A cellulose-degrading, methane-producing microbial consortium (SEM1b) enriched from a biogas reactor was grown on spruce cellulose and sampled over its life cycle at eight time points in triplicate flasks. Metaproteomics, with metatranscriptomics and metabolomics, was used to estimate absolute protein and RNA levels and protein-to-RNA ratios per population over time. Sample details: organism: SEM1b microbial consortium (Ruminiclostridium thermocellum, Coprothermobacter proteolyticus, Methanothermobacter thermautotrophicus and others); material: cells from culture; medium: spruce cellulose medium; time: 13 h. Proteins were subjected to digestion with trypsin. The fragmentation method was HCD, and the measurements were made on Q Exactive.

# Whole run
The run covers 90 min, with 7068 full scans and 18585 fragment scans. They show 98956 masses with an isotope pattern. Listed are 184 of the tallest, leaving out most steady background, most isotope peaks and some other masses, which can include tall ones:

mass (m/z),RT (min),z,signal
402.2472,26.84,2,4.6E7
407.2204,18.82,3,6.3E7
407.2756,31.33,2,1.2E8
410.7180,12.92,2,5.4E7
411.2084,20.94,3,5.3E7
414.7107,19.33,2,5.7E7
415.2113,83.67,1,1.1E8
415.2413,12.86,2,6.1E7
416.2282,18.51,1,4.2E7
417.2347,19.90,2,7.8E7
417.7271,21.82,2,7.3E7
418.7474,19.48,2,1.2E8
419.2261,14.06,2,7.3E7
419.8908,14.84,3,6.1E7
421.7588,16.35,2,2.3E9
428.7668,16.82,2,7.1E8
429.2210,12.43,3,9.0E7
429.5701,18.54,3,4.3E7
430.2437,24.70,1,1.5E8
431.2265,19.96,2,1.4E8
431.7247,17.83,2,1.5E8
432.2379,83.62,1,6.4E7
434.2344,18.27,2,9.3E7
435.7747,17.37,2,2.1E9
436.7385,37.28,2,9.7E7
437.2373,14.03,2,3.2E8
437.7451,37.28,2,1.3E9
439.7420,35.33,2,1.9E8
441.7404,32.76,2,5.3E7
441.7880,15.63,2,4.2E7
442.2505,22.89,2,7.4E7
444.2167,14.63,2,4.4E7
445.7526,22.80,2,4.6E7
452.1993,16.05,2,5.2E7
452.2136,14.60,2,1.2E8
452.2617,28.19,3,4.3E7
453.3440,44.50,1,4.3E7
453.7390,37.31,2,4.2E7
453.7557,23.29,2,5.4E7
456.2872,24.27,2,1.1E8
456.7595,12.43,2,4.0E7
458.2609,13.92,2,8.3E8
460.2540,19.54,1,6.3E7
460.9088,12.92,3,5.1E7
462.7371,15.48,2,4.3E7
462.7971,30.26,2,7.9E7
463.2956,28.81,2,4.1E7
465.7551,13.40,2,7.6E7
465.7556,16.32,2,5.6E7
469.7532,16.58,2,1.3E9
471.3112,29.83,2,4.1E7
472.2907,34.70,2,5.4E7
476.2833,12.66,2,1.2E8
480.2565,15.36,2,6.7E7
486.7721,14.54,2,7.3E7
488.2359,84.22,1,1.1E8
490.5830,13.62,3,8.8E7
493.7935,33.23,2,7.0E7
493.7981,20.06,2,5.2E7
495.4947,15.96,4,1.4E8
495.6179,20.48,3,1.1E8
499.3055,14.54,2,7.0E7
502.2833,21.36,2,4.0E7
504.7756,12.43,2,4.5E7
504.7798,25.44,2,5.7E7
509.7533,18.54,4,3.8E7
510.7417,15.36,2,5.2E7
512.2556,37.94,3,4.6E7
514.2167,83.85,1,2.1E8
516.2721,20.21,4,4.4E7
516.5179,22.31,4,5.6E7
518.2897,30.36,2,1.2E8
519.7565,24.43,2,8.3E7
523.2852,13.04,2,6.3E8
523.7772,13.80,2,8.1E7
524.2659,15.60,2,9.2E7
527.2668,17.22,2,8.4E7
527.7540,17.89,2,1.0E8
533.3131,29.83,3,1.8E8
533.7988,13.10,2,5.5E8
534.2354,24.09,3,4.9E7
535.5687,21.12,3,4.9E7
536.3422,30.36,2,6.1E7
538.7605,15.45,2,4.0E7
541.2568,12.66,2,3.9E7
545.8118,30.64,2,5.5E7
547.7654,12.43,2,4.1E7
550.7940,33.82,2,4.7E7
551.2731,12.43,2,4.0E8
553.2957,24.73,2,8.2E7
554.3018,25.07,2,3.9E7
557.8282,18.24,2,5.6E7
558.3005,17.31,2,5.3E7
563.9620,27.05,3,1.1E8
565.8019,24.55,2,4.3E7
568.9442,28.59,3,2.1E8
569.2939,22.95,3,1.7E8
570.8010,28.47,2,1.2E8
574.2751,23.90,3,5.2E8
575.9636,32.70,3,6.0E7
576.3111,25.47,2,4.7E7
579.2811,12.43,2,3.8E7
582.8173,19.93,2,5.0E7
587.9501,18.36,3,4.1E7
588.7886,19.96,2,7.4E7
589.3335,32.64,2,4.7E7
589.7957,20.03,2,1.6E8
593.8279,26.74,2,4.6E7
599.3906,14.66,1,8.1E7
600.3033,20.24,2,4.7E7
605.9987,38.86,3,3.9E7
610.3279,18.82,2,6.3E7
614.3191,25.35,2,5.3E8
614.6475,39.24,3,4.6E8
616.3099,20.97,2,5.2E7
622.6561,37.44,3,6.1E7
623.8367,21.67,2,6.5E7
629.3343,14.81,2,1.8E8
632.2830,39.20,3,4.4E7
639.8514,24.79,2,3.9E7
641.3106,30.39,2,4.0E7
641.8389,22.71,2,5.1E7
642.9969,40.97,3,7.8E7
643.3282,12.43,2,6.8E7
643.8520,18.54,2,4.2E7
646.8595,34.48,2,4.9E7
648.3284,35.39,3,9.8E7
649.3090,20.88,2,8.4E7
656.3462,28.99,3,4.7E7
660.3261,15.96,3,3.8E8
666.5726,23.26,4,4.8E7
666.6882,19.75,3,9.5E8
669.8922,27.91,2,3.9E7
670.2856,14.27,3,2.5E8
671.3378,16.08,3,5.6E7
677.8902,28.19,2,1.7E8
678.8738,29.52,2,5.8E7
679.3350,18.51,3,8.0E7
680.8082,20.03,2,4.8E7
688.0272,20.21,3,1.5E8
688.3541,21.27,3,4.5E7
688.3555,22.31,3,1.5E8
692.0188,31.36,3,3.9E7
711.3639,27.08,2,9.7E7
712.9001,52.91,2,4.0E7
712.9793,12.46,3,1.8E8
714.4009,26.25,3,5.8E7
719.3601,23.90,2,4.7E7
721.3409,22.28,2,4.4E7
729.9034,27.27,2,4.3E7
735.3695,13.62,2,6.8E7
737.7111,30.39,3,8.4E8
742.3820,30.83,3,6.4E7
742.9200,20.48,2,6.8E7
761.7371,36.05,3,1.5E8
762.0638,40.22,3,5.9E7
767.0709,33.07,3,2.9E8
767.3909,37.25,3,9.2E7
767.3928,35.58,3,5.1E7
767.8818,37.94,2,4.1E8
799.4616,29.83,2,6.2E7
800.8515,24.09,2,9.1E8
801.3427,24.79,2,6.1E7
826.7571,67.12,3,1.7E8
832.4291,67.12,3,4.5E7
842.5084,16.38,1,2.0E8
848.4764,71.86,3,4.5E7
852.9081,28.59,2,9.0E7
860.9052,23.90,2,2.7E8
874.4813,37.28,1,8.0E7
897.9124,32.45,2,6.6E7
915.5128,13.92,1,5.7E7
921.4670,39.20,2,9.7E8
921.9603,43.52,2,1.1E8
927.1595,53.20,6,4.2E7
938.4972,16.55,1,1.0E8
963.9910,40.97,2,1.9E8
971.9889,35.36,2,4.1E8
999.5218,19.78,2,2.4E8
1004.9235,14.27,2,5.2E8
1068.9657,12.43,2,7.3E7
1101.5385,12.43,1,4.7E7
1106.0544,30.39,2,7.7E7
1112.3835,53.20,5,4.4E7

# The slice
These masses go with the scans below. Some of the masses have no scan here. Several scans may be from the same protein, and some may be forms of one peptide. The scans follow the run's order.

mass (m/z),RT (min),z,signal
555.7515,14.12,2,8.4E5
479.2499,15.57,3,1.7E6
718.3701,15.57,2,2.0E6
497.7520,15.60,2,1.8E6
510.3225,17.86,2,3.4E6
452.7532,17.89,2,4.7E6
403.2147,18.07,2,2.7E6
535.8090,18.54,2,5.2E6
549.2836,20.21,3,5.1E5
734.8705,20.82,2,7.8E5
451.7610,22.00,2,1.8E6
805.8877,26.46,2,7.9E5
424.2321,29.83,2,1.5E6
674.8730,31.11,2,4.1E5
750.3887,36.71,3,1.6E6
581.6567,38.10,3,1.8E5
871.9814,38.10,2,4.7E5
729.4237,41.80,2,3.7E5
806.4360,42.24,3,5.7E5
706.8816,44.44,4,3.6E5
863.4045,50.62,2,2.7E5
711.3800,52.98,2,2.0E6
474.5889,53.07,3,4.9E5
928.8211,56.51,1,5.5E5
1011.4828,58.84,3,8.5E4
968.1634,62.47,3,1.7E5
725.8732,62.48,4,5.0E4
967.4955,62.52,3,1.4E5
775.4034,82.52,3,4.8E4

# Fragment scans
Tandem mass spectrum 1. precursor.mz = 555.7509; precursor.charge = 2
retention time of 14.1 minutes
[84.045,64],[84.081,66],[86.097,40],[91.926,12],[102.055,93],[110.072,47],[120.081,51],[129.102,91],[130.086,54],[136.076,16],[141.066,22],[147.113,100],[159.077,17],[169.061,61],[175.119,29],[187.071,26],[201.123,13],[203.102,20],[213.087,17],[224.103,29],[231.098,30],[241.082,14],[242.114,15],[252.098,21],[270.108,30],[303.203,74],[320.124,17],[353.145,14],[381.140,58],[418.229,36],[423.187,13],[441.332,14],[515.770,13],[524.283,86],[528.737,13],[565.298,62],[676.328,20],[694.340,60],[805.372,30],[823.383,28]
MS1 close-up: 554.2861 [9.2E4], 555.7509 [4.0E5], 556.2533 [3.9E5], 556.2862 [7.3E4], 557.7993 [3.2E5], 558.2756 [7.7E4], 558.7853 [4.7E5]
Labelled peaks: y1 at 147.113; y3 at 303.203; y4 at 418.229; y5 at 565.298; y6 at 694.340; y7 at 823.383; b2 at 187.071; y1-H2O at 129.102; y1-NH3 at 130.086; y6-H2O at 676.328; y7-H2O at 805.372; b2-H2O at 169.061; b3-H2O at 270.108; a1 at 102.055; a2 at 159.077; internal TE-CO at 203.102; internal TE-H2O at 213.087; internal TE at 231.098; internal FDG at 320.124; imm. E-H2O at 84.045; imm. K-NH3 at 84.081; imm. F at 120.081
Proposed peptide: EGTEEFDGVK
Match confidence: 0.99

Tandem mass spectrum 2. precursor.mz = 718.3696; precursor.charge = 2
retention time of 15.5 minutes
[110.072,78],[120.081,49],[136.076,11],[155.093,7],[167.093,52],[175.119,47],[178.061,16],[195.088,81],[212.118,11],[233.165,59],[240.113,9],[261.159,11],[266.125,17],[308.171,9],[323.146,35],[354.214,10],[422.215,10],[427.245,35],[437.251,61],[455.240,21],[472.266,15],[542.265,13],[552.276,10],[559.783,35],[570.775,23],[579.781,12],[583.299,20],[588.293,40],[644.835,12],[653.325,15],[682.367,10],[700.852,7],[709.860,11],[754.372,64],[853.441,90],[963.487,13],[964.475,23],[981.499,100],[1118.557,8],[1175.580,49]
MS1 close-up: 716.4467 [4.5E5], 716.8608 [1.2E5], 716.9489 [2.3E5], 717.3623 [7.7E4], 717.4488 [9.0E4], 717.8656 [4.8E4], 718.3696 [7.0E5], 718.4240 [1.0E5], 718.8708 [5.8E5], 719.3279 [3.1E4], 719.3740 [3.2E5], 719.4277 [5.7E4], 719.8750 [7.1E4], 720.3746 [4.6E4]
Labelled peaks: y1 at 175.119; y3 at 437.251; y4 at 552.276; y5 at 653.325; y6 at 754.372; y7 at 853.441; y8 at 981.499; y9 at 1118.557; y9 2+ at 559.783; y10 at 1175.580; y10 2+ at 588.293; y11 2+ at 644.835; b2 at 261.159; b4 at 455.240; b5 at 583.299; b6 at 682.367; y8-H2O at 963.487; y8-NH3 at 964.475; y10-NH3 2+ at 579.781; a2 at 233.165; a4 at 427.245; prec-NH3 2+ at 709.860; internal GH-CO at 167.093; internal GH at 195.088; internal HQ at 266.125; internal IGH at 308.171; internal GHQ at 323.146; internal GHQV at 422.215; imm. H at 110.072; imm. F at 120.081; imm. Y at 136.076
Proposed peptide: FIGHQVTTDYVR
Match confidence: 0.99

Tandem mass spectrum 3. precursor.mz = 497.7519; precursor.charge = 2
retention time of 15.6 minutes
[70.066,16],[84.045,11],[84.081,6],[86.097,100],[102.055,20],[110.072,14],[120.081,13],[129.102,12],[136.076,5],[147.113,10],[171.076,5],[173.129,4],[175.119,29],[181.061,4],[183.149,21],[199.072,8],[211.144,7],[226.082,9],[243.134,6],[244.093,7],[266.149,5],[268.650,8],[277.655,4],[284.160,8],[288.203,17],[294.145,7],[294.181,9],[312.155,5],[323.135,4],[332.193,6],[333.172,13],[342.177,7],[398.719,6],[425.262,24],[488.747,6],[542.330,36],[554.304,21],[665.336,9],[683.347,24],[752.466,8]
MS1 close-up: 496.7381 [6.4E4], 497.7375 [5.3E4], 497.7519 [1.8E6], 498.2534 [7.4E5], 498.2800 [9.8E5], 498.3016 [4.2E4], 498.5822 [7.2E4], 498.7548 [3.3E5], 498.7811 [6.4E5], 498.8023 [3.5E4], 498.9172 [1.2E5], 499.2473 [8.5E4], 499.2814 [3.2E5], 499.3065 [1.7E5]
Labelled peaks: y1 at 175.119; y2 at 288.203; y3 at 425.262; y4 at 554.304; y4 2+ at 277.655; y5 at 683.347; y5 2+ at 342.177; y6 2+ at 398.719; b2 at 199.072; b3 at 312.155; y4-H2O 2+ at 268.650; y5-H2O at 665.336; y5-H2O 2+ at 333.172; b2-H2O at 181.061; b3-H2O at 294.145; a1 at 84.045; a2 at 171.076; a3 at 284.160; prec-H2O 2+ at 488.747; internal IE at 243.134; imm. L/I at 86.097; imm. E at 102.055; imm. H at 110.072
Proposed peptide: [Gln->pyro-Glu]-QSIEEHLR
Match confidence: 0.99

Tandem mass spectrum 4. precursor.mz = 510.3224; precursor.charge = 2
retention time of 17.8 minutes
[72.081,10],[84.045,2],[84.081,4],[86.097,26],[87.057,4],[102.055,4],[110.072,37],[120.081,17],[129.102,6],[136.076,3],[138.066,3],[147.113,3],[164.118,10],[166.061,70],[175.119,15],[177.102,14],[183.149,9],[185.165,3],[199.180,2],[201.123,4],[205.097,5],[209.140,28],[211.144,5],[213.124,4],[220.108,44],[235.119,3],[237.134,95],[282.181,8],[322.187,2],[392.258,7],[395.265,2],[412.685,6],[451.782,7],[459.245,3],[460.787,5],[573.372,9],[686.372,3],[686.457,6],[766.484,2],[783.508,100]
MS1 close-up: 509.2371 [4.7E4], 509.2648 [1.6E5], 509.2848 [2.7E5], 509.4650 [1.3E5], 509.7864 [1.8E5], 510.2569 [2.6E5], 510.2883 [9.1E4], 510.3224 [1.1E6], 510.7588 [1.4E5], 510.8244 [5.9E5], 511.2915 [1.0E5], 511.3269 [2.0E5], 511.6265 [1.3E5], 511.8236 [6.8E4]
Labelled peaks: y1 at 175.119; y5 at 573.372; y6 at 686.457; y7 at 783.508; y7 2+ at 392.258; y8 2+ at 460.787; b2 at 237.134; y7-NH3 at 766.484; y8-H2O 2+ at 451.782; a2 at 209.140; internal PL-CO at 183.149; internal PL at 211.144; internal HP at 235.119; internal PLA at 282.181; internal PLAI at 395.265; imm. V at 72.081; imm. L/I at 86.097; imm. H at 110.072
Proposed peptide: VHPLAITIR
Match confidence: 0.99

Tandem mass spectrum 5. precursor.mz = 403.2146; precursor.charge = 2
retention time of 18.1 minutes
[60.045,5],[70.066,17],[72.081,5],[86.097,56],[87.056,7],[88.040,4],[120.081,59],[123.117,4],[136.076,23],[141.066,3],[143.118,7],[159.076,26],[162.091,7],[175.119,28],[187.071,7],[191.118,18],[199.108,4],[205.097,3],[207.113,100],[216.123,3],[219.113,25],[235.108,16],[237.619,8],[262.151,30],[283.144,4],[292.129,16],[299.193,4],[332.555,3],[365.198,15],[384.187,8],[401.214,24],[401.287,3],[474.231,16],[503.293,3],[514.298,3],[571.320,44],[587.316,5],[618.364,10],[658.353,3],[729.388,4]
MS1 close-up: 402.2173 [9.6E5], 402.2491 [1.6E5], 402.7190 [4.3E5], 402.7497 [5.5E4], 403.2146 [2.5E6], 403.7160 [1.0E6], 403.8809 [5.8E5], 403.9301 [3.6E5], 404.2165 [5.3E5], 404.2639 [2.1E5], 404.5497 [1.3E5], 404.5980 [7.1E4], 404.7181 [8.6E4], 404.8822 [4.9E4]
Labelled peaks: y1 at 175.119; y3 at 401.214; y4 at 514.298; y5 at 571.320; b2 at 235.108; b3 at 292.129; y3-NH3 at 384.187; a1 at 60.045; a2 at 207.113; internal FG at 205.097; imm. P at 70.066; imm. L/I at 86.097; imm. F at 120.081
Proposed peptide: SFGLPER
Match confidence: 0.40

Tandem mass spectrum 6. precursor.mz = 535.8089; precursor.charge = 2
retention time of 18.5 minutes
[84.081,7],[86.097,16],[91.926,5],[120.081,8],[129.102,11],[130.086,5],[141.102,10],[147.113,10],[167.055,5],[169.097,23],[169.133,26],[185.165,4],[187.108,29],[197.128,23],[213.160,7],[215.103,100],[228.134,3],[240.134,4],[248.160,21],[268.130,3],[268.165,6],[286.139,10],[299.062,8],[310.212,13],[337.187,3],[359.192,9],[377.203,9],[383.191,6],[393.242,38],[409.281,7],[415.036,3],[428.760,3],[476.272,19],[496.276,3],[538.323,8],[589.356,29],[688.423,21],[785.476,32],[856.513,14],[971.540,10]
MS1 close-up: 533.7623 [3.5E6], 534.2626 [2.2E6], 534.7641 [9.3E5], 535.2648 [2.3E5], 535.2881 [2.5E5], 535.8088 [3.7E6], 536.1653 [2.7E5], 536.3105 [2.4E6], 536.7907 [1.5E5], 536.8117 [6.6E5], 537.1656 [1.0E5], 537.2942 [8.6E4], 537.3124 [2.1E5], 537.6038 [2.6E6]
Labelled peaks: y1 at 147.113; y2 at 248.160; y3 at 377.203; y4 at 476.272; y5 at 589.356; y6 at 688.423; y7 at 785.476; y7 2+ at 393.242; y8 at 856.513; y8 2+ at 428.760; y9 at 971.540; b2 at 215.103; b3 at 286.139; b4 at 383.191; y1-H2O at 129.102; y1-NH3 at 130.086; y3-H2O at 359.192; b3-H2O at 268.130; a2 at 187.108; internal AP-CO at 141.102; internal AP at 169.097; internal PV-CO at 169.133; internal VI-CO at 185.165; internal PV at 197.128; internal VI at 213.160; internal APV at 268.165; internal PVI at 310.212; internal PVIV at 409.281; internal PVIVE at 538.323; imm. K-NH3 at 84.081; imm. L/I at 86.097
Proposed peptide: VDAPVIVETK
Match confidence: 0.99

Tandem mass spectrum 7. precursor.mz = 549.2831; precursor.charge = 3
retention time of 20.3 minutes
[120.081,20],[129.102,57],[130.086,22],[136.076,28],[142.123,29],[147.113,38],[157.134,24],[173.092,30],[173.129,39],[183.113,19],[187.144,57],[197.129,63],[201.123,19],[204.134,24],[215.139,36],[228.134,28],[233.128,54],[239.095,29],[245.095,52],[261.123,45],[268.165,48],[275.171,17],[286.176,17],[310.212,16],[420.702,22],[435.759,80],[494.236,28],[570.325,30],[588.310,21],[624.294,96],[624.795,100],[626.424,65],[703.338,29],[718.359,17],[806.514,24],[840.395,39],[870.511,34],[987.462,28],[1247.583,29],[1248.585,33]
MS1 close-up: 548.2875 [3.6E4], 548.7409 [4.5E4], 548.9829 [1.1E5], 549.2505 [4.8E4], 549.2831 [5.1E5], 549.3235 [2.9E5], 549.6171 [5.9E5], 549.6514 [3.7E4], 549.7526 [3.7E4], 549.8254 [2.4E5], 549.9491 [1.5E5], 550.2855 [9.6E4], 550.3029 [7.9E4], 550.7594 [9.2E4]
Labelled peaks: y1 at 147.113; y3 at 275.171; y6 at 588.310; y7 at 703.338; y8 at 840.395; y8 2+ at 420.702; y9 at 987.462; y9 2+ at 494.236; y11 at 1247.583; y11 2+ at 624.294; b2 at 215.139; b3 at 286.176; y1-H2O at 129.102; y1-NH3 at 130.086; y2-NH3 at 201.123; b2-H2O at 197.129; b3-H2O at 268.165; a2 at 187.144; internal TA at 173.092; internal PY-CO at 233.128; internal PY at 261.123; imm. F at 120.081; imm. Y at 136.076; y11 2+ iso1 at 624.795; y11 iso1 at 1248.585
Proposed peptide: ITAIPYFHDNAQGAK
Match confidence: 0.99

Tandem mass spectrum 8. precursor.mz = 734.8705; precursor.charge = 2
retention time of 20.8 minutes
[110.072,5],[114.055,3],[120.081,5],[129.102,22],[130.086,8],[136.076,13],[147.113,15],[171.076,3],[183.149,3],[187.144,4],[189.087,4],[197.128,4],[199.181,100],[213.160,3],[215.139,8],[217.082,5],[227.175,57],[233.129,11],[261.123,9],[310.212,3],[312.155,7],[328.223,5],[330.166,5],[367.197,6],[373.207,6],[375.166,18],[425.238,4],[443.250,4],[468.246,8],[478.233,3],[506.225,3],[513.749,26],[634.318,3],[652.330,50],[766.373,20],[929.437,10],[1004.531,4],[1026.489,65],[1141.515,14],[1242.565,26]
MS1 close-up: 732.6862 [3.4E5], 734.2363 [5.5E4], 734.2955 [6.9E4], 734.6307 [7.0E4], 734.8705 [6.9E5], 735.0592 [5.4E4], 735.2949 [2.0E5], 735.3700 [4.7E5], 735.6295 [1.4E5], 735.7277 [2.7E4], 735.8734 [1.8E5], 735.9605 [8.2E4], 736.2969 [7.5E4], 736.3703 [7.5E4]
Labelled peaks: y1 at 147.113; y3 at 367.197; y4 at 468.246; y6 at 652.330; y7 at 766.373; y8 at 929.437; y9 at 1026.489; y9 2+ at 513.749; y10 at 1141.515; y11 at 1242.565; b2 at 227.175; b3 at 328.223; b4 at 443.250; y1-H2O at 129.102; y1-NH3 at 130.086; y6-H2O at 634.318; b3-H2O at 310.212; b4-H2O at 425.238; a2 at 199.181; internal ST-H2O at 171.076; internal LT-CO at 187.144; internal ST at 189.087; internal LT-H2O at 197.128; internal LT at 215.139; internal TD at 217.082; internal PY-CO at 233.129; internal PY at 261.123; internal LTD-H2O at 312.155; internal LTD at 330.166; internal PYN at 375.166; internal PSTGY at 506.225; imm. Y at 136.076
Proposed peptide: ILTDPYNPSTGYK
Match confidence: 0.99

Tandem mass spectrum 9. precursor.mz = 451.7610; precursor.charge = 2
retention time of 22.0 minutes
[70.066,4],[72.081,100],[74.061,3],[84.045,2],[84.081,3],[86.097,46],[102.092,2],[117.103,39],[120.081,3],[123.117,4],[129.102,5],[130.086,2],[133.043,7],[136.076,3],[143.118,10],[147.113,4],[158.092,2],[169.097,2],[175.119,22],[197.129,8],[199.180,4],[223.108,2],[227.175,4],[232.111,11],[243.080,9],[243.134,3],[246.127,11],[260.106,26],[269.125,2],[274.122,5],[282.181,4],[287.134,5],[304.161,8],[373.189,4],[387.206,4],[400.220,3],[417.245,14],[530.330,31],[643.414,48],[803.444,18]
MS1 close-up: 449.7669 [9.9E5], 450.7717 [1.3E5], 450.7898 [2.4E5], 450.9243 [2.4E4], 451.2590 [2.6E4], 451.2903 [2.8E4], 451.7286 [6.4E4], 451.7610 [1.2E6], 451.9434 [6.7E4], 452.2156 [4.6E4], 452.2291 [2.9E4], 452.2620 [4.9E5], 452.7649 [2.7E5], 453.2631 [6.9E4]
Labelled peaks: y1 at 175.119; y2 at 304.161; y3 at 417.245; y4 at 530.330; y5 at 643.414; y6 at 803.444; b2 at 260.106; b3 at 373.189; y1-NH3 at 158.092; y2-NH3 at 287.134; y3-NH3 at 400.220; a2 at 232.111; internal LL-CO at 199.180; internal LL at 227.175; internal IE at 243.134; internal C[Carbamidomethyl]L-CO at 246.127; internal C[Carbamidomethyl]L at 274.122; internal C[Carbamidomethyl]LL at 387.206; imm. V at 72.081; imm. E-H2O at 84.045; imm. L/I at 86.097; imm. C(cam) at 133.043
Proposed peptide: VC[Carbamidomethyl]LLIER
Match confidence: 0.99

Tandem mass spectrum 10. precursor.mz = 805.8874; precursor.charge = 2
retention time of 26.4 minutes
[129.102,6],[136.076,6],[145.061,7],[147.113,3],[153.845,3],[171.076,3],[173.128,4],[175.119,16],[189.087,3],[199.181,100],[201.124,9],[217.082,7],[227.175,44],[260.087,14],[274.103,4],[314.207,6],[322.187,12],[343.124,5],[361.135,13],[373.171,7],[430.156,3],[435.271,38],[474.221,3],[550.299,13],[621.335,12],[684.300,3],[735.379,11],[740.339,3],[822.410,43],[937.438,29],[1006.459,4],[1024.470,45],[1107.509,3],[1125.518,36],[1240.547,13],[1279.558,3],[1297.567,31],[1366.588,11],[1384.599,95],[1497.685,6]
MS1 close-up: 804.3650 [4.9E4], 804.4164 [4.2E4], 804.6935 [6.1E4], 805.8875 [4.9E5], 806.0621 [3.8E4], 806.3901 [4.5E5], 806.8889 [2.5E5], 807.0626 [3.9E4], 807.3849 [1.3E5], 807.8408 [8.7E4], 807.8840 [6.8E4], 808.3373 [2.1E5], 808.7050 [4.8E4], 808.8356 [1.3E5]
Labelled peaks: y1 at 175.119; y2 at 322.187; y3 at 435.271; y4 at 550.299; y5 at 621.335; y6 at 735.379; y7 at 822.410; y8 at 937.438; y9 at 1024.470; y10 at 1125.518; y11 at 1240.547; y12 at 1297.567; y13 at 1384.599; y14 at 1497.685; b2 at 227.175; b3 at 314.207; y9-H2O at 1006.459; y10-H2O at 1107.509; y12-H2O at 1279.558; y13-H2O at 1366.588; y14-H2O 2+ at 740.339; a2 at 199.181; internal SG at 145.061; internal TS-H2O at 171.076; internal LS-CO at 173.128; internal TS at 189.087; internal LS at 201.124; internal DT at 217.082; internal SGD at 260.087; internal GDT at 274.103; internal SGDT at 361.135; internal LSGD at 373.171
Proposed peptide: ILSGDTSDSNADLFR
Match confidence: 0.99

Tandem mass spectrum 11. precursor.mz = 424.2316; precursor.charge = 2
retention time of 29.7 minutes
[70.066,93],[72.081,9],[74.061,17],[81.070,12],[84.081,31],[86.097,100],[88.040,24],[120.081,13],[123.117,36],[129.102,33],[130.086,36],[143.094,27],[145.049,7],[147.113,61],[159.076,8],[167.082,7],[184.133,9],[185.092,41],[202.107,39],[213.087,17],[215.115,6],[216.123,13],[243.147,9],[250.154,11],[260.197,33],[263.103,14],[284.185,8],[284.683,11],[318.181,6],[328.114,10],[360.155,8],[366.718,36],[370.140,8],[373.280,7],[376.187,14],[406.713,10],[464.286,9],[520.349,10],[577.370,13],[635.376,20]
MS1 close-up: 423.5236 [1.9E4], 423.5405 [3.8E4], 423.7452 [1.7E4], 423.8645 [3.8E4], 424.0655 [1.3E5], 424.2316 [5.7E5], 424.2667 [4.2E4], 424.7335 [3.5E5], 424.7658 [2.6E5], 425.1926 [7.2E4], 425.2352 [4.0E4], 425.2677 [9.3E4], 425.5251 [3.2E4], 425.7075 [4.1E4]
Labelled peaks: y1 at 147.113; y2 at 260.197; y3 at 373.280; y4 at 520.349; y5 at 635.376; y6 2+ at 366.718; b2 at 213.087; b3 at 328.114; y1-H2O at 129.102; y1-NH3 at 130.086; a1 at 88.040; a2 at 185.092; internal DF at 263.103; internal PDF at 360.155; internal DFL at 376.187; imm. P at 70.066; imm. K-NH3 at 84.081; imm. L/I at 86.097; imm. F at 120.081
Proposed peptide: DPDFLLK
Match confidence: 0.99

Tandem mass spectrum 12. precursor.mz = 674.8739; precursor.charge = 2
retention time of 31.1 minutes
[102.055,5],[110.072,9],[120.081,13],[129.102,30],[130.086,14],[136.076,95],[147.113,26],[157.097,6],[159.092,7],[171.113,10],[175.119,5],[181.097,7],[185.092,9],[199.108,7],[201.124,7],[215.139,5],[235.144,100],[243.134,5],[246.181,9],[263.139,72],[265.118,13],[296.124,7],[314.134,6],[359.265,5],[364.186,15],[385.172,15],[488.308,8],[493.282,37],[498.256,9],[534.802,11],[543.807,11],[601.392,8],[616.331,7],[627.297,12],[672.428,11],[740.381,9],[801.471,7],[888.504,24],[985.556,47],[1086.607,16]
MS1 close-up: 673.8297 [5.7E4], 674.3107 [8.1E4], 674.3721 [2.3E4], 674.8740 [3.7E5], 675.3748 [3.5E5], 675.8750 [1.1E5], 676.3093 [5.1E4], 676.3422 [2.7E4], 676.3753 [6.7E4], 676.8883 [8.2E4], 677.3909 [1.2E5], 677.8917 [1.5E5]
Labelled peaks: y1 at 147.113; y2 at 246.181; y3 at 359.265; y4 at 488.308; y5 at 601.392; y6 at 672.428; y7 at 801.471; y8 at 888.504; y9 at 985.556; y9 2+ at 493.282; y10 at 1086.607; y10 2+ at 543.807; b2 at 263.139; b3 at 364.186; y1-H2O at 129.102; y1-NH3 at 130.086; y10-H2O 2+ at 534.802; y11-H2O 2+ at 616.331; a2 at 235.144; internal PS-CO at 157.097; internal TP-CO at 171.113; internal TP-H2O at 181.097; internal PS at 185.092; internal TP at 199.108; internal IE-CO at 215.139; internal IE at 243.134; internal YT at 265.118; internal PSE-H2O at 296.124; internal PSE at 314.134; internal PSEA at 385.172; internal PSEAI at 498.256; internal PSEAIE at 627.297; imm. E at 102.055; imm. Y at 136.076
Proposed peptide: VYTPSEAIELVK
Match confidence: 0.99

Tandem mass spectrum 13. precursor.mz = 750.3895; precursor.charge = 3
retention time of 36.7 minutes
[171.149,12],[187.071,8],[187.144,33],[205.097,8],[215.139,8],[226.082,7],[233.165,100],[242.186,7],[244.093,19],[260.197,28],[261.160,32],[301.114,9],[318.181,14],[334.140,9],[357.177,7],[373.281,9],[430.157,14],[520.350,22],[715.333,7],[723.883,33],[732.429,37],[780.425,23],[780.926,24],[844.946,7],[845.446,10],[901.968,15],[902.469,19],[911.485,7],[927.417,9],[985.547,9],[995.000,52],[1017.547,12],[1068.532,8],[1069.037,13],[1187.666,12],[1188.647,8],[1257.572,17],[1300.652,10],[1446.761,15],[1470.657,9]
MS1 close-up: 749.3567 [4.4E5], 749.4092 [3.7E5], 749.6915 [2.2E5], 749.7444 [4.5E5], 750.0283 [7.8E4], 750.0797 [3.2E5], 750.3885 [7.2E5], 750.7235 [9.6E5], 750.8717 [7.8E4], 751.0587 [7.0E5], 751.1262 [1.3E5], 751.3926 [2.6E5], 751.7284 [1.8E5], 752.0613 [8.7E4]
Against scan 11, this peptide measures about 1401.70 Da heavier. The peaks in common include scan 11's y2, y3 and y4.
Labelled peaks: y2 at 260.197; y3 at 373.281; y3 2+ at 187.144; y4 at 520.350; y6 at 732.429; y13 at 1446.761; y13 2+ at 723.883; y14 2+ at 780.425; y15 2+ at 844.946; y16 2+ at 901.968; y18 2+ at 995.000; y19 2+ at 1068.532; b2 at 261.160; b3 at 318.181; y2-H2O at 242.186; y8-H2O at 985.547; a2 at 233.165; internal GE at 187.071; internal FG at 205.097; internal EN-H2O at 226.082; internal EN at 244.093; internal GEN at 301.114; internal FGE at 334.140; internal NEI at 357.177; internal GENE at 430.157; y14 2+ iso1 at 780.926; y15 2+ iso1 at 845.446; y16 2+ iso1 at 902.469; y19 2+ iso1 at 1069.037
Proposed peptide: LFGENEIGTTPSRDPDFLLK
Match confidence: 0.99

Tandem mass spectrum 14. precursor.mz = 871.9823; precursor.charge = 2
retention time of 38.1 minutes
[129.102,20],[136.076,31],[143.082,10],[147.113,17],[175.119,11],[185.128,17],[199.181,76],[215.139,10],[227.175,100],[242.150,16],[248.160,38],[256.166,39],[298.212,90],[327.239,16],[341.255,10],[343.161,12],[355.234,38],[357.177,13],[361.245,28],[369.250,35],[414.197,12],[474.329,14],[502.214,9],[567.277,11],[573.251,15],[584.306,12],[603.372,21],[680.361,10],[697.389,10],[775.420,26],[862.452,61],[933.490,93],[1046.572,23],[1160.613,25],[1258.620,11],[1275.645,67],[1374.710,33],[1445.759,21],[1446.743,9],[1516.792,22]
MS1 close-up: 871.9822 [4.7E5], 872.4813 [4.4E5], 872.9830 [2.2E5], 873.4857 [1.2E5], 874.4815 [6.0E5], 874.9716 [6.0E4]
Labelled peaks: y1 at 147.113; y2 at 248.160; y3 at 361.245; y4 at 474.329; y5 at 603.372; y7 at 775.420; y8 at 862.452; y9 at 933.490; y10 at 1046.572; y11 at 1160.613; y12 at 1275.645; y13 at 1374.710; y14 at 1445.759; y15 at 1516.792; b2 at 227.175; b3 at 298.212; b4 at 369.250; b7 at 697.389; y1-H2O at 129.102; y12-NH3 at 1258.620; b7-NH3 at 680.361; a2 at 199.181; a4 at 341.255; internal AA at 143.082; internal LA at 185.128; internal IT at 215.139; internal AAV at 242.150; internal LAA at 256.166; internal DNL at 343.161; internal LAAV at 355.234; internal AAVD at 357.177; internal DNLA at 414.197
Proposed peptide: ILAAVDNLASGDELITK
Match confidence: 0.99

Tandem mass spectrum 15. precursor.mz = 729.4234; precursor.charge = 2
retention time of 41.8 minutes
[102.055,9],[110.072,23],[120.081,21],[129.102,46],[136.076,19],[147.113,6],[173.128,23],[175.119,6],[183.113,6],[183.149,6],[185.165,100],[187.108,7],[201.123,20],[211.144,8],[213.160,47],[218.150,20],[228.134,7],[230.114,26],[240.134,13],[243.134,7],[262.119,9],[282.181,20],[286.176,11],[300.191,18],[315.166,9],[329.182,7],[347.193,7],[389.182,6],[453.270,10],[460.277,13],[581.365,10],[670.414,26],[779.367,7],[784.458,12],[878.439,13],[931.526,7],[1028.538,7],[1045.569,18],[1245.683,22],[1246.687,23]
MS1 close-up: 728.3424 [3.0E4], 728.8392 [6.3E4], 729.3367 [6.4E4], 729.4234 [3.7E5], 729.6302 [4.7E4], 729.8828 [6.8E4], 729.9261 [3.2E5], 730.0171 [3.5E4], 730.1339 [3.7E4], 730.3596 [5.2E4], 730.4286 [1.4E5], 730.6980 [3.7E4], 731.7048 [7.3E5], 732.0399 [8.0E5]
Labelled peaks: y2 at 218.150; y3 at 347.193; y4 at 460.277; y6 at 670.414; y7 at 784.458; y8 at 931.526; y9 at 1045.569; y11 at 1245.683; b2 at 213.160; b3 at 300.191; y2-NH3 at 201.123; y3-H2O at 329.182; y9-NH3 at 1028.538; b3-H2O at 282.181; a2 at 185.165; internal PI-CO at 183.149; internal VS at 187.108; internal PI at 211.144; internal LN at 228.134; internal LE at 243.134; internal NF at 262.119; internal SLN at 315.166; internal PILE at 453.270; internal PILEK at 581.365; imm. E at 102.055; imm. F at 120.081; y11 iso1 at 1246.687
Proposed peptide: IVSLNFNPILEKA
Match confidence: 0.99

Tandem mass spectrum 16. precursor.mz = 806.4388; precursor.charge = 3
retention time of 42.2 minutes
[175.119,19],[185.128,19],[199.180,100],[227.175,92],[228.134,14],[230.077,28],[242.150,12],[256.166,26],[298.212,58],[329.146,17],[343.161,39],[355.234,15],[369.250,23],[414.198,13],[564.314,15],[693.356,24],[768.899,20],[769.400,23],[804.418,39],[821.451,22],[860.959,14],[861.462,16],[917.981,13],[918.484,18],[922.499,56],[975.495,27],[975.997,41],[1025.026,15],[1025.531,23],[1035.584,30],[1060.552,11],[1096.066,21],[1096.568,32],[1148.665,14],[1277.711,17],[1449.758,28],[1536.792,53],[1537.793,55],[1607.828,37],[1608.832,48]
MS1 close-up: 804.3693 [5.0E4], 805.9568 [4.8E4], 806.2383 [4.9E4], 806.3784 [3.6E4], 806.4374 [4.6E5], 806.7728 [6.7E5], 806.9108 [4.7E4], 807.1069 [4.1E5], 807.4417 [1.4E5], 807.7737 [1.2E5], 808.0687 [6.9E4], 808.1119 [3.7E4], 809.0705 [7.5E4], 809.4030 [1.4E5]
Against scan 14, the neutral mass is about 674.34 Da heavier. Shared peaks include that scan's b2, b3 and b4. Shifted by that mass: scan 14's y1 to 821.451 (y6 here), y2 to 922.499 (y7 here), y3 to 1035.584 (y8 here), y4 to 1148.665 (y9 here), y5 to 1277.711 (y10 here).
Labelled peaks: y1 at 175.119; y4 at 564.314; y5 at 693.356; y6 at 821.451; y7 at 922.499; y8 at 1035.584; y9 at 1148.665; y10 at 1277.711; y12 at 1449.758; y13 at 1536.792; y13 2+ at 768.899; y14 at 1607.828; y14 2+ at 804.418; y15 2+ at 860.959; y16 2+ at 917.981; y17 2+ at 975.495; y18 2+ at 1025.026; y19 2+ at 1060.552; y20 2+ at 1096.066; b2 at 227.175; b3 at 298.212; b4 at 369.250; b18-H2O 2+ at 918.484; a2 at 199.180; internal LA at 185.128; internal NL at 228.134; internal DN at 230.077; internal AAV at 242.150; internal LAA at 256.166; internal VDN at 329.146; internal DNL at 343.161; internal LAAV at 355.234; internal DNLA at 414.198; y13 2+ iso1 at 769.400; y15 2+ iso1 at 861.462; y17 2+ iso1 at 975.997; y18 2+ iso1 at 1025.531; y20 2+ iso1 at 1096.568; y13 iso1 at 1537.793; y14 iso1 at 1608.832
Proposed peptide: ILAAVDNLASGDELITKEEFIR
Match confidence: 0.99

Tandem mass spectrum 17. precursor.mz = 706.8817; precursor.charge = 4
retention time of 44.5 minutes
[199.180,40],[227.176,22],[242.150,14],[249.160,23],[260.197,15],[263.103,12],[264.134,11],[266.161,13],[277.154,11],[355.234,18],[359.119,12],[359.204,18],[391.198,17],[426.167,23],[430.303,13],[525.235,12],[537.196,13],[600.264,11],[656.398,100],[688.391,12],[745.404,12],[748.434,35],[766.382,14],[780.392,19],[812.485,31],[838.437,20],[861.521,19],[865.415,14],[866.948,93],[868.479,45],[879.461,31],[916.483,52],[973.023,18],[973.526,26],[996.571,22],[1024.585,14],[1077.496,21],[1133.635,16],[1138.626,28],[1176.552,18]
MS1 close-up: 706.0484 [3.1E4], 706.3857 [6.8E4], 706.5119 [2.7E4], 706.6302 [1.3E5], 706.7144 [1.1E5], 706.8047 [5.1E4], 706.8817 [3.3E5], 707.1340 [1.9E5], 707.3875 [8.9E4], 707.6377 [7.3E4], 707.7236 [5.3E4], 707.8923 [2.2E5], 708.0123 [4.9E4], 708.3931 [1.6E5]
Labelled peaks: y2 at 260.197; y4 at 430.303; y6 at 656.398; y8 at 868.479; y9 at 996.571; y10 at 1133.635; y14 2+ at 745.404; y16 2+ at 838.437; y17 2+ at 866.948; y18 2+ at 916.483; y19 2+ at 973.023; b2 at 227.176; b3 at 355.234; b6 at 780.392; b7 at 879.461; a2 at 199.180; internal LQ at 242.150; internal FD at 263.103; internal HK at 266.161; internal GGED at 359.119; internal YFD at 426.167; internal YFDV at 525.235; y19 2+ iso1 at 973.526
Proposed peptide: LLQYFDVIVGGEDVAAHKPDPEGLLK as its M+1 isotope
Match confidence: 0.99

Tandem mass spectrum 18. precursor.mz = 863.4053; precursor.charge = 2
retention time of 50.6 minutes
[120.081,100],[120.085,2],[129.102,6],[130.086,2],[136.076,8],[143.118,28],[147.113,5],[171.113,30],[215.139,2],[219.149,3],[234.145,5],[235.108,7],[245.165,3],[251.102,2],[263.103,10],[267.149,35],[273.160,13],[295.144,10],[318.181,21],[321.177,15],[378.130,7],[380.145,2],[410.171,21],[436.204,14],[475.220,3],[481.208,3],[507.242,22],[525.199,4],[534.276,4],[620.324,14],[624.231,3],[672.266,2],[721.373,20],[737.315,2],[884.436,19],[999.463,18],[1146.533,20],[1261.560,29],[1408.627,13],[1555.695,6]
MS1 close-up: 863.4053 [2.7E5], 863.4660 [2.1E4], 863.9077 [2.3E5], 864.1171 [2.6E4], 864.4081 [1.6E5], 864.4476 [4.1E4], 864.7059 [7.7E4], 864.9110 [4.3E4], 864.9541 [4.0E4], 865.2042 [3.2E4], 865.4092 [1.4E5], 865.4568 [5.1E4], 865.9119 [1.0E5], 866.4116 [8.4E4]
Labelled peaks: y1 at 147.113; y2 at 234.145; y3 at 321.177; y4 at 436.204; y5 at 507.242; y6 at 620.324; y7 at 721.373; y8 at 884.436; y9 at 999.463; y10 at 1146.533; y11 at 1261.560; y12 at 1408.627; y13 at 1555.695; b2 at 171.113; b3 at 318.181; y1-H2O at 129.102; y1-NH3 at 130.086; a2 at 143.118; internal TL at 215.139; internal FD-CO at 235.108; internal FD at 263.103; internal FF-CO at 267.149; internal FF at 295.144; internal DFD at 378.130; internal DYT at 380.145; internal FFD at 410.171; internal FDFD at 525.199; imm. F at 120.081; imm. Y at 136.076
Proposed peptide: AVFFDFDYTLADSSK
Match confidence: 0.99

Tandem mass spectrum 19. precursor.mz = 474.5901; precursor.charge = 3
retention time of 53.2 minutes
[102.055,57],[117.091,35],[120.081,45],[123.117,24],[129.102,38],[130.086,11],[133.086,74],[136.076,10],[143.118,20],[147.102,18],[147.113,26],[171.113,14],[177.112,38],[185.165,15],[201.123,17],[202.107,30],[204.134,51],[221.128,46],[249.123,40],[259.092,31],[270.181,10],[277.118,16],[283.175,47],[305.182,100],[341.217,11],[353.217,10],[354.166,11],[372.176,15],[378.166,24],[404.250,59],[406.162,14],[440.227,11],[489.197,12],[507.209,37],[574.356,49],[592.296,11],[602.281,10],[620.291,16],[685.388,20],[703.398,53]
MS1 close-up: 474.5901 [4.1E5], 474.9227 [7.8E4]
Labelled peaks: y1 at 147.113; y2 at 204.134; y3 at 305.182; y4 at 404.250; y6 at 574.356; y7 at 703.398; b2 at 249.123; b3 at 378.166; b4 at 507.209; b5 at 620.291; y1-H2O at 129.102; y1-NH3 at 130.086; y7-H2O at 685.388; b4-H2O at 489.197; b5-H2O at 602.281; a2 at 221.128; a5 at 592.296; internal GI-CO at 143.118; internal GI at 171.113; internal VT at 201.123; internal EE at 259.092; internal GIV at 270.181; internal FE at 277.118; internal EEL-H2O at 354.166; internal EEL at 372.176; internal FEE at 406.162; imm. E at 102.055; imm. F at 120.081
Proposed peptide: TFEELVEGIVTGK
Match confidence: 0.99

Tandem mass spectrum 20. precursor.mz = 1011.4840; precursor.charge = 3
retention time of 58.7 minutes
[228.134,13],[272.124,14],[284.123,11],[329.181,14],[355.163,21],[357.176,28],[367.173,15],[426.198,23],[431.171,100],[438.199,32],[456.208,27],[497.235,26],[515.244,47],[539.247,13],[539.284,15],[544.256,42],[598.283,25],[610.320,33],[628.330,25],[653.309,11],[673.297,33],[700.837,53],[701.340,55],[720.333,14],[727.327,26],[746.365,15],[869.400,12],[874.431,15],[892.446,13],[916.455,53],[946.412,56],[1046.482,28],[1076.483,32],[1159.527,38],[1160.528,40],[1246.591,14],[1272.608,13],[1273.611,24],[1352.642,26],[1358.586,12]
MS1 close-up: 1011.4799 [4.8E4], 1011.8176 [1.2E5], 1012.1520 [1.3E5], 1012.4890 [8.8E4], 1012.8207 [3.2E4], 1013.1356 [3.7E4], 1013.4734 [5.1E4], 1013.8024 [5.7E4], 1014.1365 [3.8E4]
Labelled peaks: -
Proposed peptide: not identified

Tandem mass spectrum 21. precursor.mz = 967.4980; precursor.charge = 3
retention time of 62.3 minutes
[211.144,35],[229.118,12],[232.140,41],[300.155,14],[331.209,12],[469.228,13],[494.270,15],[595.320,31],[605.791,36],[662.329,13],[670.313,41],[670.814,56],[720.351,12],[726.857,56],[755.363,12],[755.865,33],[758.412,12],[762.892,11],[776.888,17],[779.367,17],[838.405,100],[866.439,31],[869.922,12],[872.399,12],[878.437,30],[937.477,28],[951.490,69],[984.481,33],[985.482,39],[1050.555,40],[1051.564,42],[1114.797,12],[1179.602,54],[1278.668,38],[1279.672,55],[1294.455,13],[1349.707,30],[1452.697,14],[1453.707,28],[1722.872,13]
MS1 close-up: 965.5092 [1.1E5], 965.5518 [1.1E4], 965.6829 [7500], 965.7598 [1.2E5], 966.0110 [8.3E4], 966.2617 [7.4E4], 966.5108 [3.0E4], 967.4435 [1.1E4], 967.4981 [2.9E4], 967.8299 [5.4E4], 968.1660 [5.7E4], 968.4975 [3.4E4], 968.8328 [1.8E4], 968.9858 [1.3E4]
Labelled peaks: y2 at 232.140; y3 at 331.209; y4 at 494.270; y5 at 595.320; y7 at 838.405; y8 at 951.490; y9 at 1050.555; y10 at 1179.602; y11 at 1278.668; y12 at 1349.707; b2 at 211.144; b8 at 984.481; b11 2+ at 662.329; b12 at 1452.697; b12 2+ at 726.857; internal EV at 229.118; internal EVA at 300.155; internal EEPL at 469.228; b8 iso1 at 985.482; y9 iso1 at 1051.564; y11 iso1 at 1279.672
Proposed peptide: IPPDRFEEPLEEVAVEVLNETYVGR
Match confidence: 0.99

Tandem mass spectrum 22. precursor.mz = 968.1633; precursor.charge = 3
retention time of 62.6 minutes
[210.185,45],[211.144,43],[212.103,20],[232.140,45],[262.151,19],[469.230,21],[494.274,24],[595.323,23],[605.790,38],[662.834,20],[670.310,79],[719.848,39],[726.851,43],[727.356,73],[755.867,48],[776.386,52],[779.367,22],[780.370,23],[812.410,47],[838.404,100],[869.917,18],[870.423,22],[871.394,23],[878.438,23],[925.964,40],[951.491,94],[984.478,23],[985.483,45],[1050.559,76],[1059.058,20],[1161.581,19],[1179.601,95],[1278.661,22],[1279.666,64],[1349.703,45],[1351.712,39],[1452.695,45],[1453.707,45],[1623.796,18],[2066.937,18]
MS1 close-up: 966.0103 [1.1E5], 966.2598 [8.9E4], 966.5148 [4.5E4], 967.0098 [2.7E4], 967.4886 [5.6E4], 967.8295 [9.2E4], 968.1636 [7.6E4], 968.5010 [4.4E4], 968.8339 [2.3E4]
Labelled peaks: y2 at 232.140; y4 at 494.274; y5 at 595.323; y7 at 838.404; y8 at 951.491; y9 at 1050.559; y10 at 1179.601; y11 at 1278.661; y12 at 1349.703; y20 2+ at 1161.581; b2 at 211.144; b8 at 984.478; b12 at 1452.695; b12 2+ at 726.851; b13 2+ at 776.386; b16 2+ at 925.964; internal EEPL at 469.230; b12 2+ iso1 at 727.356; b8 iso1 at 985.483; y11 iso1 at 1279.666; b12 iso1 at 1453.707
Proposed peptide: IPPDRFEEPLEEVAVEVLNETYVGR as its M+2 isotope
Match confidence: 0.99

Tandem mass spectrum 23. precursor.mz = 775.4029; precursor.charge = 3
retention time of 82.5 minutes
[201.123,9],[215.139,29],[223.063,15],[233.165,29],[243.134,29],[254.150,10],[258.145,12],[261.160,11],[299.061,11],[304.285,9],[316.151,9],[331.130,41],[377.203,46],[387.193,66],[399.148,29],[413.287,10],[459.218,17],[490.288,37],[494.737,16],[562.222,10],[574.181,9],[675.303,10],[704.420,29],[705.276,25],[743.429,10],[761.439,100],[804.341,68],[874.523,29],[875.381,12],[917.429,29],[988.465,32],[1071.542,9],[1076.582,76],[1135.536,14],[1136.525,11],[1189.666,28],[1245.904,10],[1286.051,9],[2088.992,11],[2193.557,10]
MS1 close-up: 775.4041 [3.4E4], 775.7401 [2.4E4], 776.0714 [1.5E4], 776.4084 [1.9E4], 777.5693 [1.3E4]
Labelled peaks: y3 at 377.203; y4 at 490.288; y6 at 704.420; y7 at 761.439; y8 at 874.523; y10 at 1076.582; y11 at 1189.666; b2 at 243.134; b6 at 705.276; b7 at 804.341; b8 at 917.429; b9 at 988.465; b10 at 1135.536; y2-H2O at 258.145; y7-H2O at 743.429; b10-CH4SO at 1071.542; a2 at 215.139; internal LS at 201.123; internal FL-CO at 233.165; internal FL at 261.160; internal LSD at 316.151
Proposed peptide: IEAEN[Deamidated]M[Oxidation]VLAFLSDLGTLLTEK
Match confidence: 0.95

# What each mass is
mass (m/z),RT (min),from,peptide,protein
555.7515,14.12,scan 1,EGTEEFDGVK,Zn-dependent hydrolases of the metallo-beta-lactamase superfamily (B5Y684)
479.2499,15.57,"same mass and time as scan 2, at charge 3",FIGHQVTTDYVR,rps3ae
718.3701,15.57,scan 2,FIGHQVTTDYVR,rps3ae
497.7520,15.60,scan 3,[Gln->pyro-Glu]-QSIEEHLR,rps3ae
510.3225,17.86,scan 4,VHPLAITIR,rps3ae
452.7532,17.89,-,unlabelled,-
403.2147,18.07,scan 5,SFGLPER (only a guess),"Metal dependent phosphohydrolase (B5Y9T2), if the peptide is right"
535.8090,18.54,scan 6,VDAPVIVETK,rps3ae
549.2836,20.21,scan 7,ITAIPYFHDNAQGAK,Zn-dependent hydrolases of the metallo-beta-lactamase superfamily (B5Y684)
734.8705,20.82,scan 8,ILTDPYNPSTGYK,Zn-dependent hydrolases of the metallo-beta-lactamase superfamily (B5Y684)
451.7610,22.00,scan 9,VC[Carbamidomethyl]LLIER,Metal dependent phosphohydrolase (B5Y9T2)
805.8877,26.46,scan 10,ILSGDTSDSNADLFR,"HAD-superfamily hydrolase, subfamily IA, variant 1 (A3DC21)"
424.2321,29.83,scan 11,DPDFLLK,rps3ae
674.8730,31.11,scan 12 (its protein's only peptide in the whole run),VYTPSEAIELVK,rplA (rests on one peptide)
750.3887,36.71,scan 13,LFGENEIGTTPSRDPDFLLK,rps3ae
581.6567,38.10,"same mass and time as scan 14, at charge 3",ILAAVDNLASGDELITK,Metal dependent phosphohydrolase (B5Y9T2)
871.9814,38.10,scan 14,ILAAVDNLASGDELITK,Metal dependent phosphohydrolase (B5Y9T2)
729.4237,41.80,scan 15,IVSLNFNPILEKA,Zn-dependent hydrolases of the metallo-beta-lactamase superfamily (B5Y684)
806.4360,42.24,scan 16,ILAAVDNLASGDELITKEEFIR,Metal dependent phosphohydrolase (B5Y9T2)
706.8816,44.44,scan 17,LLQYFDVIVGGEDVAAHKPDPEGLLK as its M+1 isotope,"HAD-superfamily hydrolase, subfamily IA, variant 1 (A3DC21)"
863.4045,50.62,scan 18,AVFFDFDYTLADSSK,"HAD-superfamily hydrolase, subfamily IA, variant 1 (A3DC21)"
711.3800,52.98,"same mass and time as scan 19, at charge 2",TFEELVEGIVTGK,rps3ae
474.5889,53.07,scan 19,TFEELVEGIVTGK,rps3ae
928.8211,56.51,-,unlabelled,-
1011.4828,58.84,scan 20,unlabelled,-
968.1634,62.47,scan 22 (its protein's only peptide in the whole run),IPPDRFEEPLEEVAVEVLNETYVGR as its M+2 isotope,rpo7 (rests on one peptide)
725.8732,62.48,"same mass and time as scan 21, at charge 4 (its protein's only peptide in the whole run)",IPPDRFEEPLEEVAVEVLNETYVGR,rpo7 (rests on one peptide)
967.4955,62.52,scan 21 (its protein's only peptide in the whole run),IPPDRFEEPLEEVAVEVLNETYVGR,rpo7 (rests on one peptide)
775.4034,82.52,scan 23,IEAEN[Deamidated]M[Oxidation]VLAFLSDLGTLLTEK,Zn-dependent hydrolases of the metallo-beta-lactamase superfamily (B5Y684)

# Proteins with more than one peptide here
- Scans 1, 7, 8, 15 and 23: 5 peptides of Zn-dependent hydrolases of the metallo-beta-lactamase superfamily (COPRO5265_1506, B5Y684, Coprothermobacter proteolyticus). These scans cover residues 20-32, 65-89, 98-118 and 205-217 of its 217 residues.
- Scans 2, 3, 4, 6, 11, 13 and 19: 7 peptides of Small ribosomal subunit protein eS1 (rps3ae, O27630, Methanothermobacter thermautotrophicus). These scans cover residues 26-45, 82-93, 103-112, 119-127, 139-146 and 153-165 of its 195 residues.
- Scans 9, 14 and 16: 3 peptides of Metal dependent phosphohydrolase (COPRO5265_1223, B5Y9T2, Coprothermobacter proteolyticus). These scans cover residues 93-99 and 129-150 of its 191 residues. Scan 5 may belong here too.
- Scans 10, 17 and 18: 3 peptides of HAD-superfamily hydrolase, subfamily IA, variant 1 (Cthe_0261, A3DC21, Acetivibrio thermocellus). These scans cover residues 6-20, 57-71 and 126-151 of its 217 residues.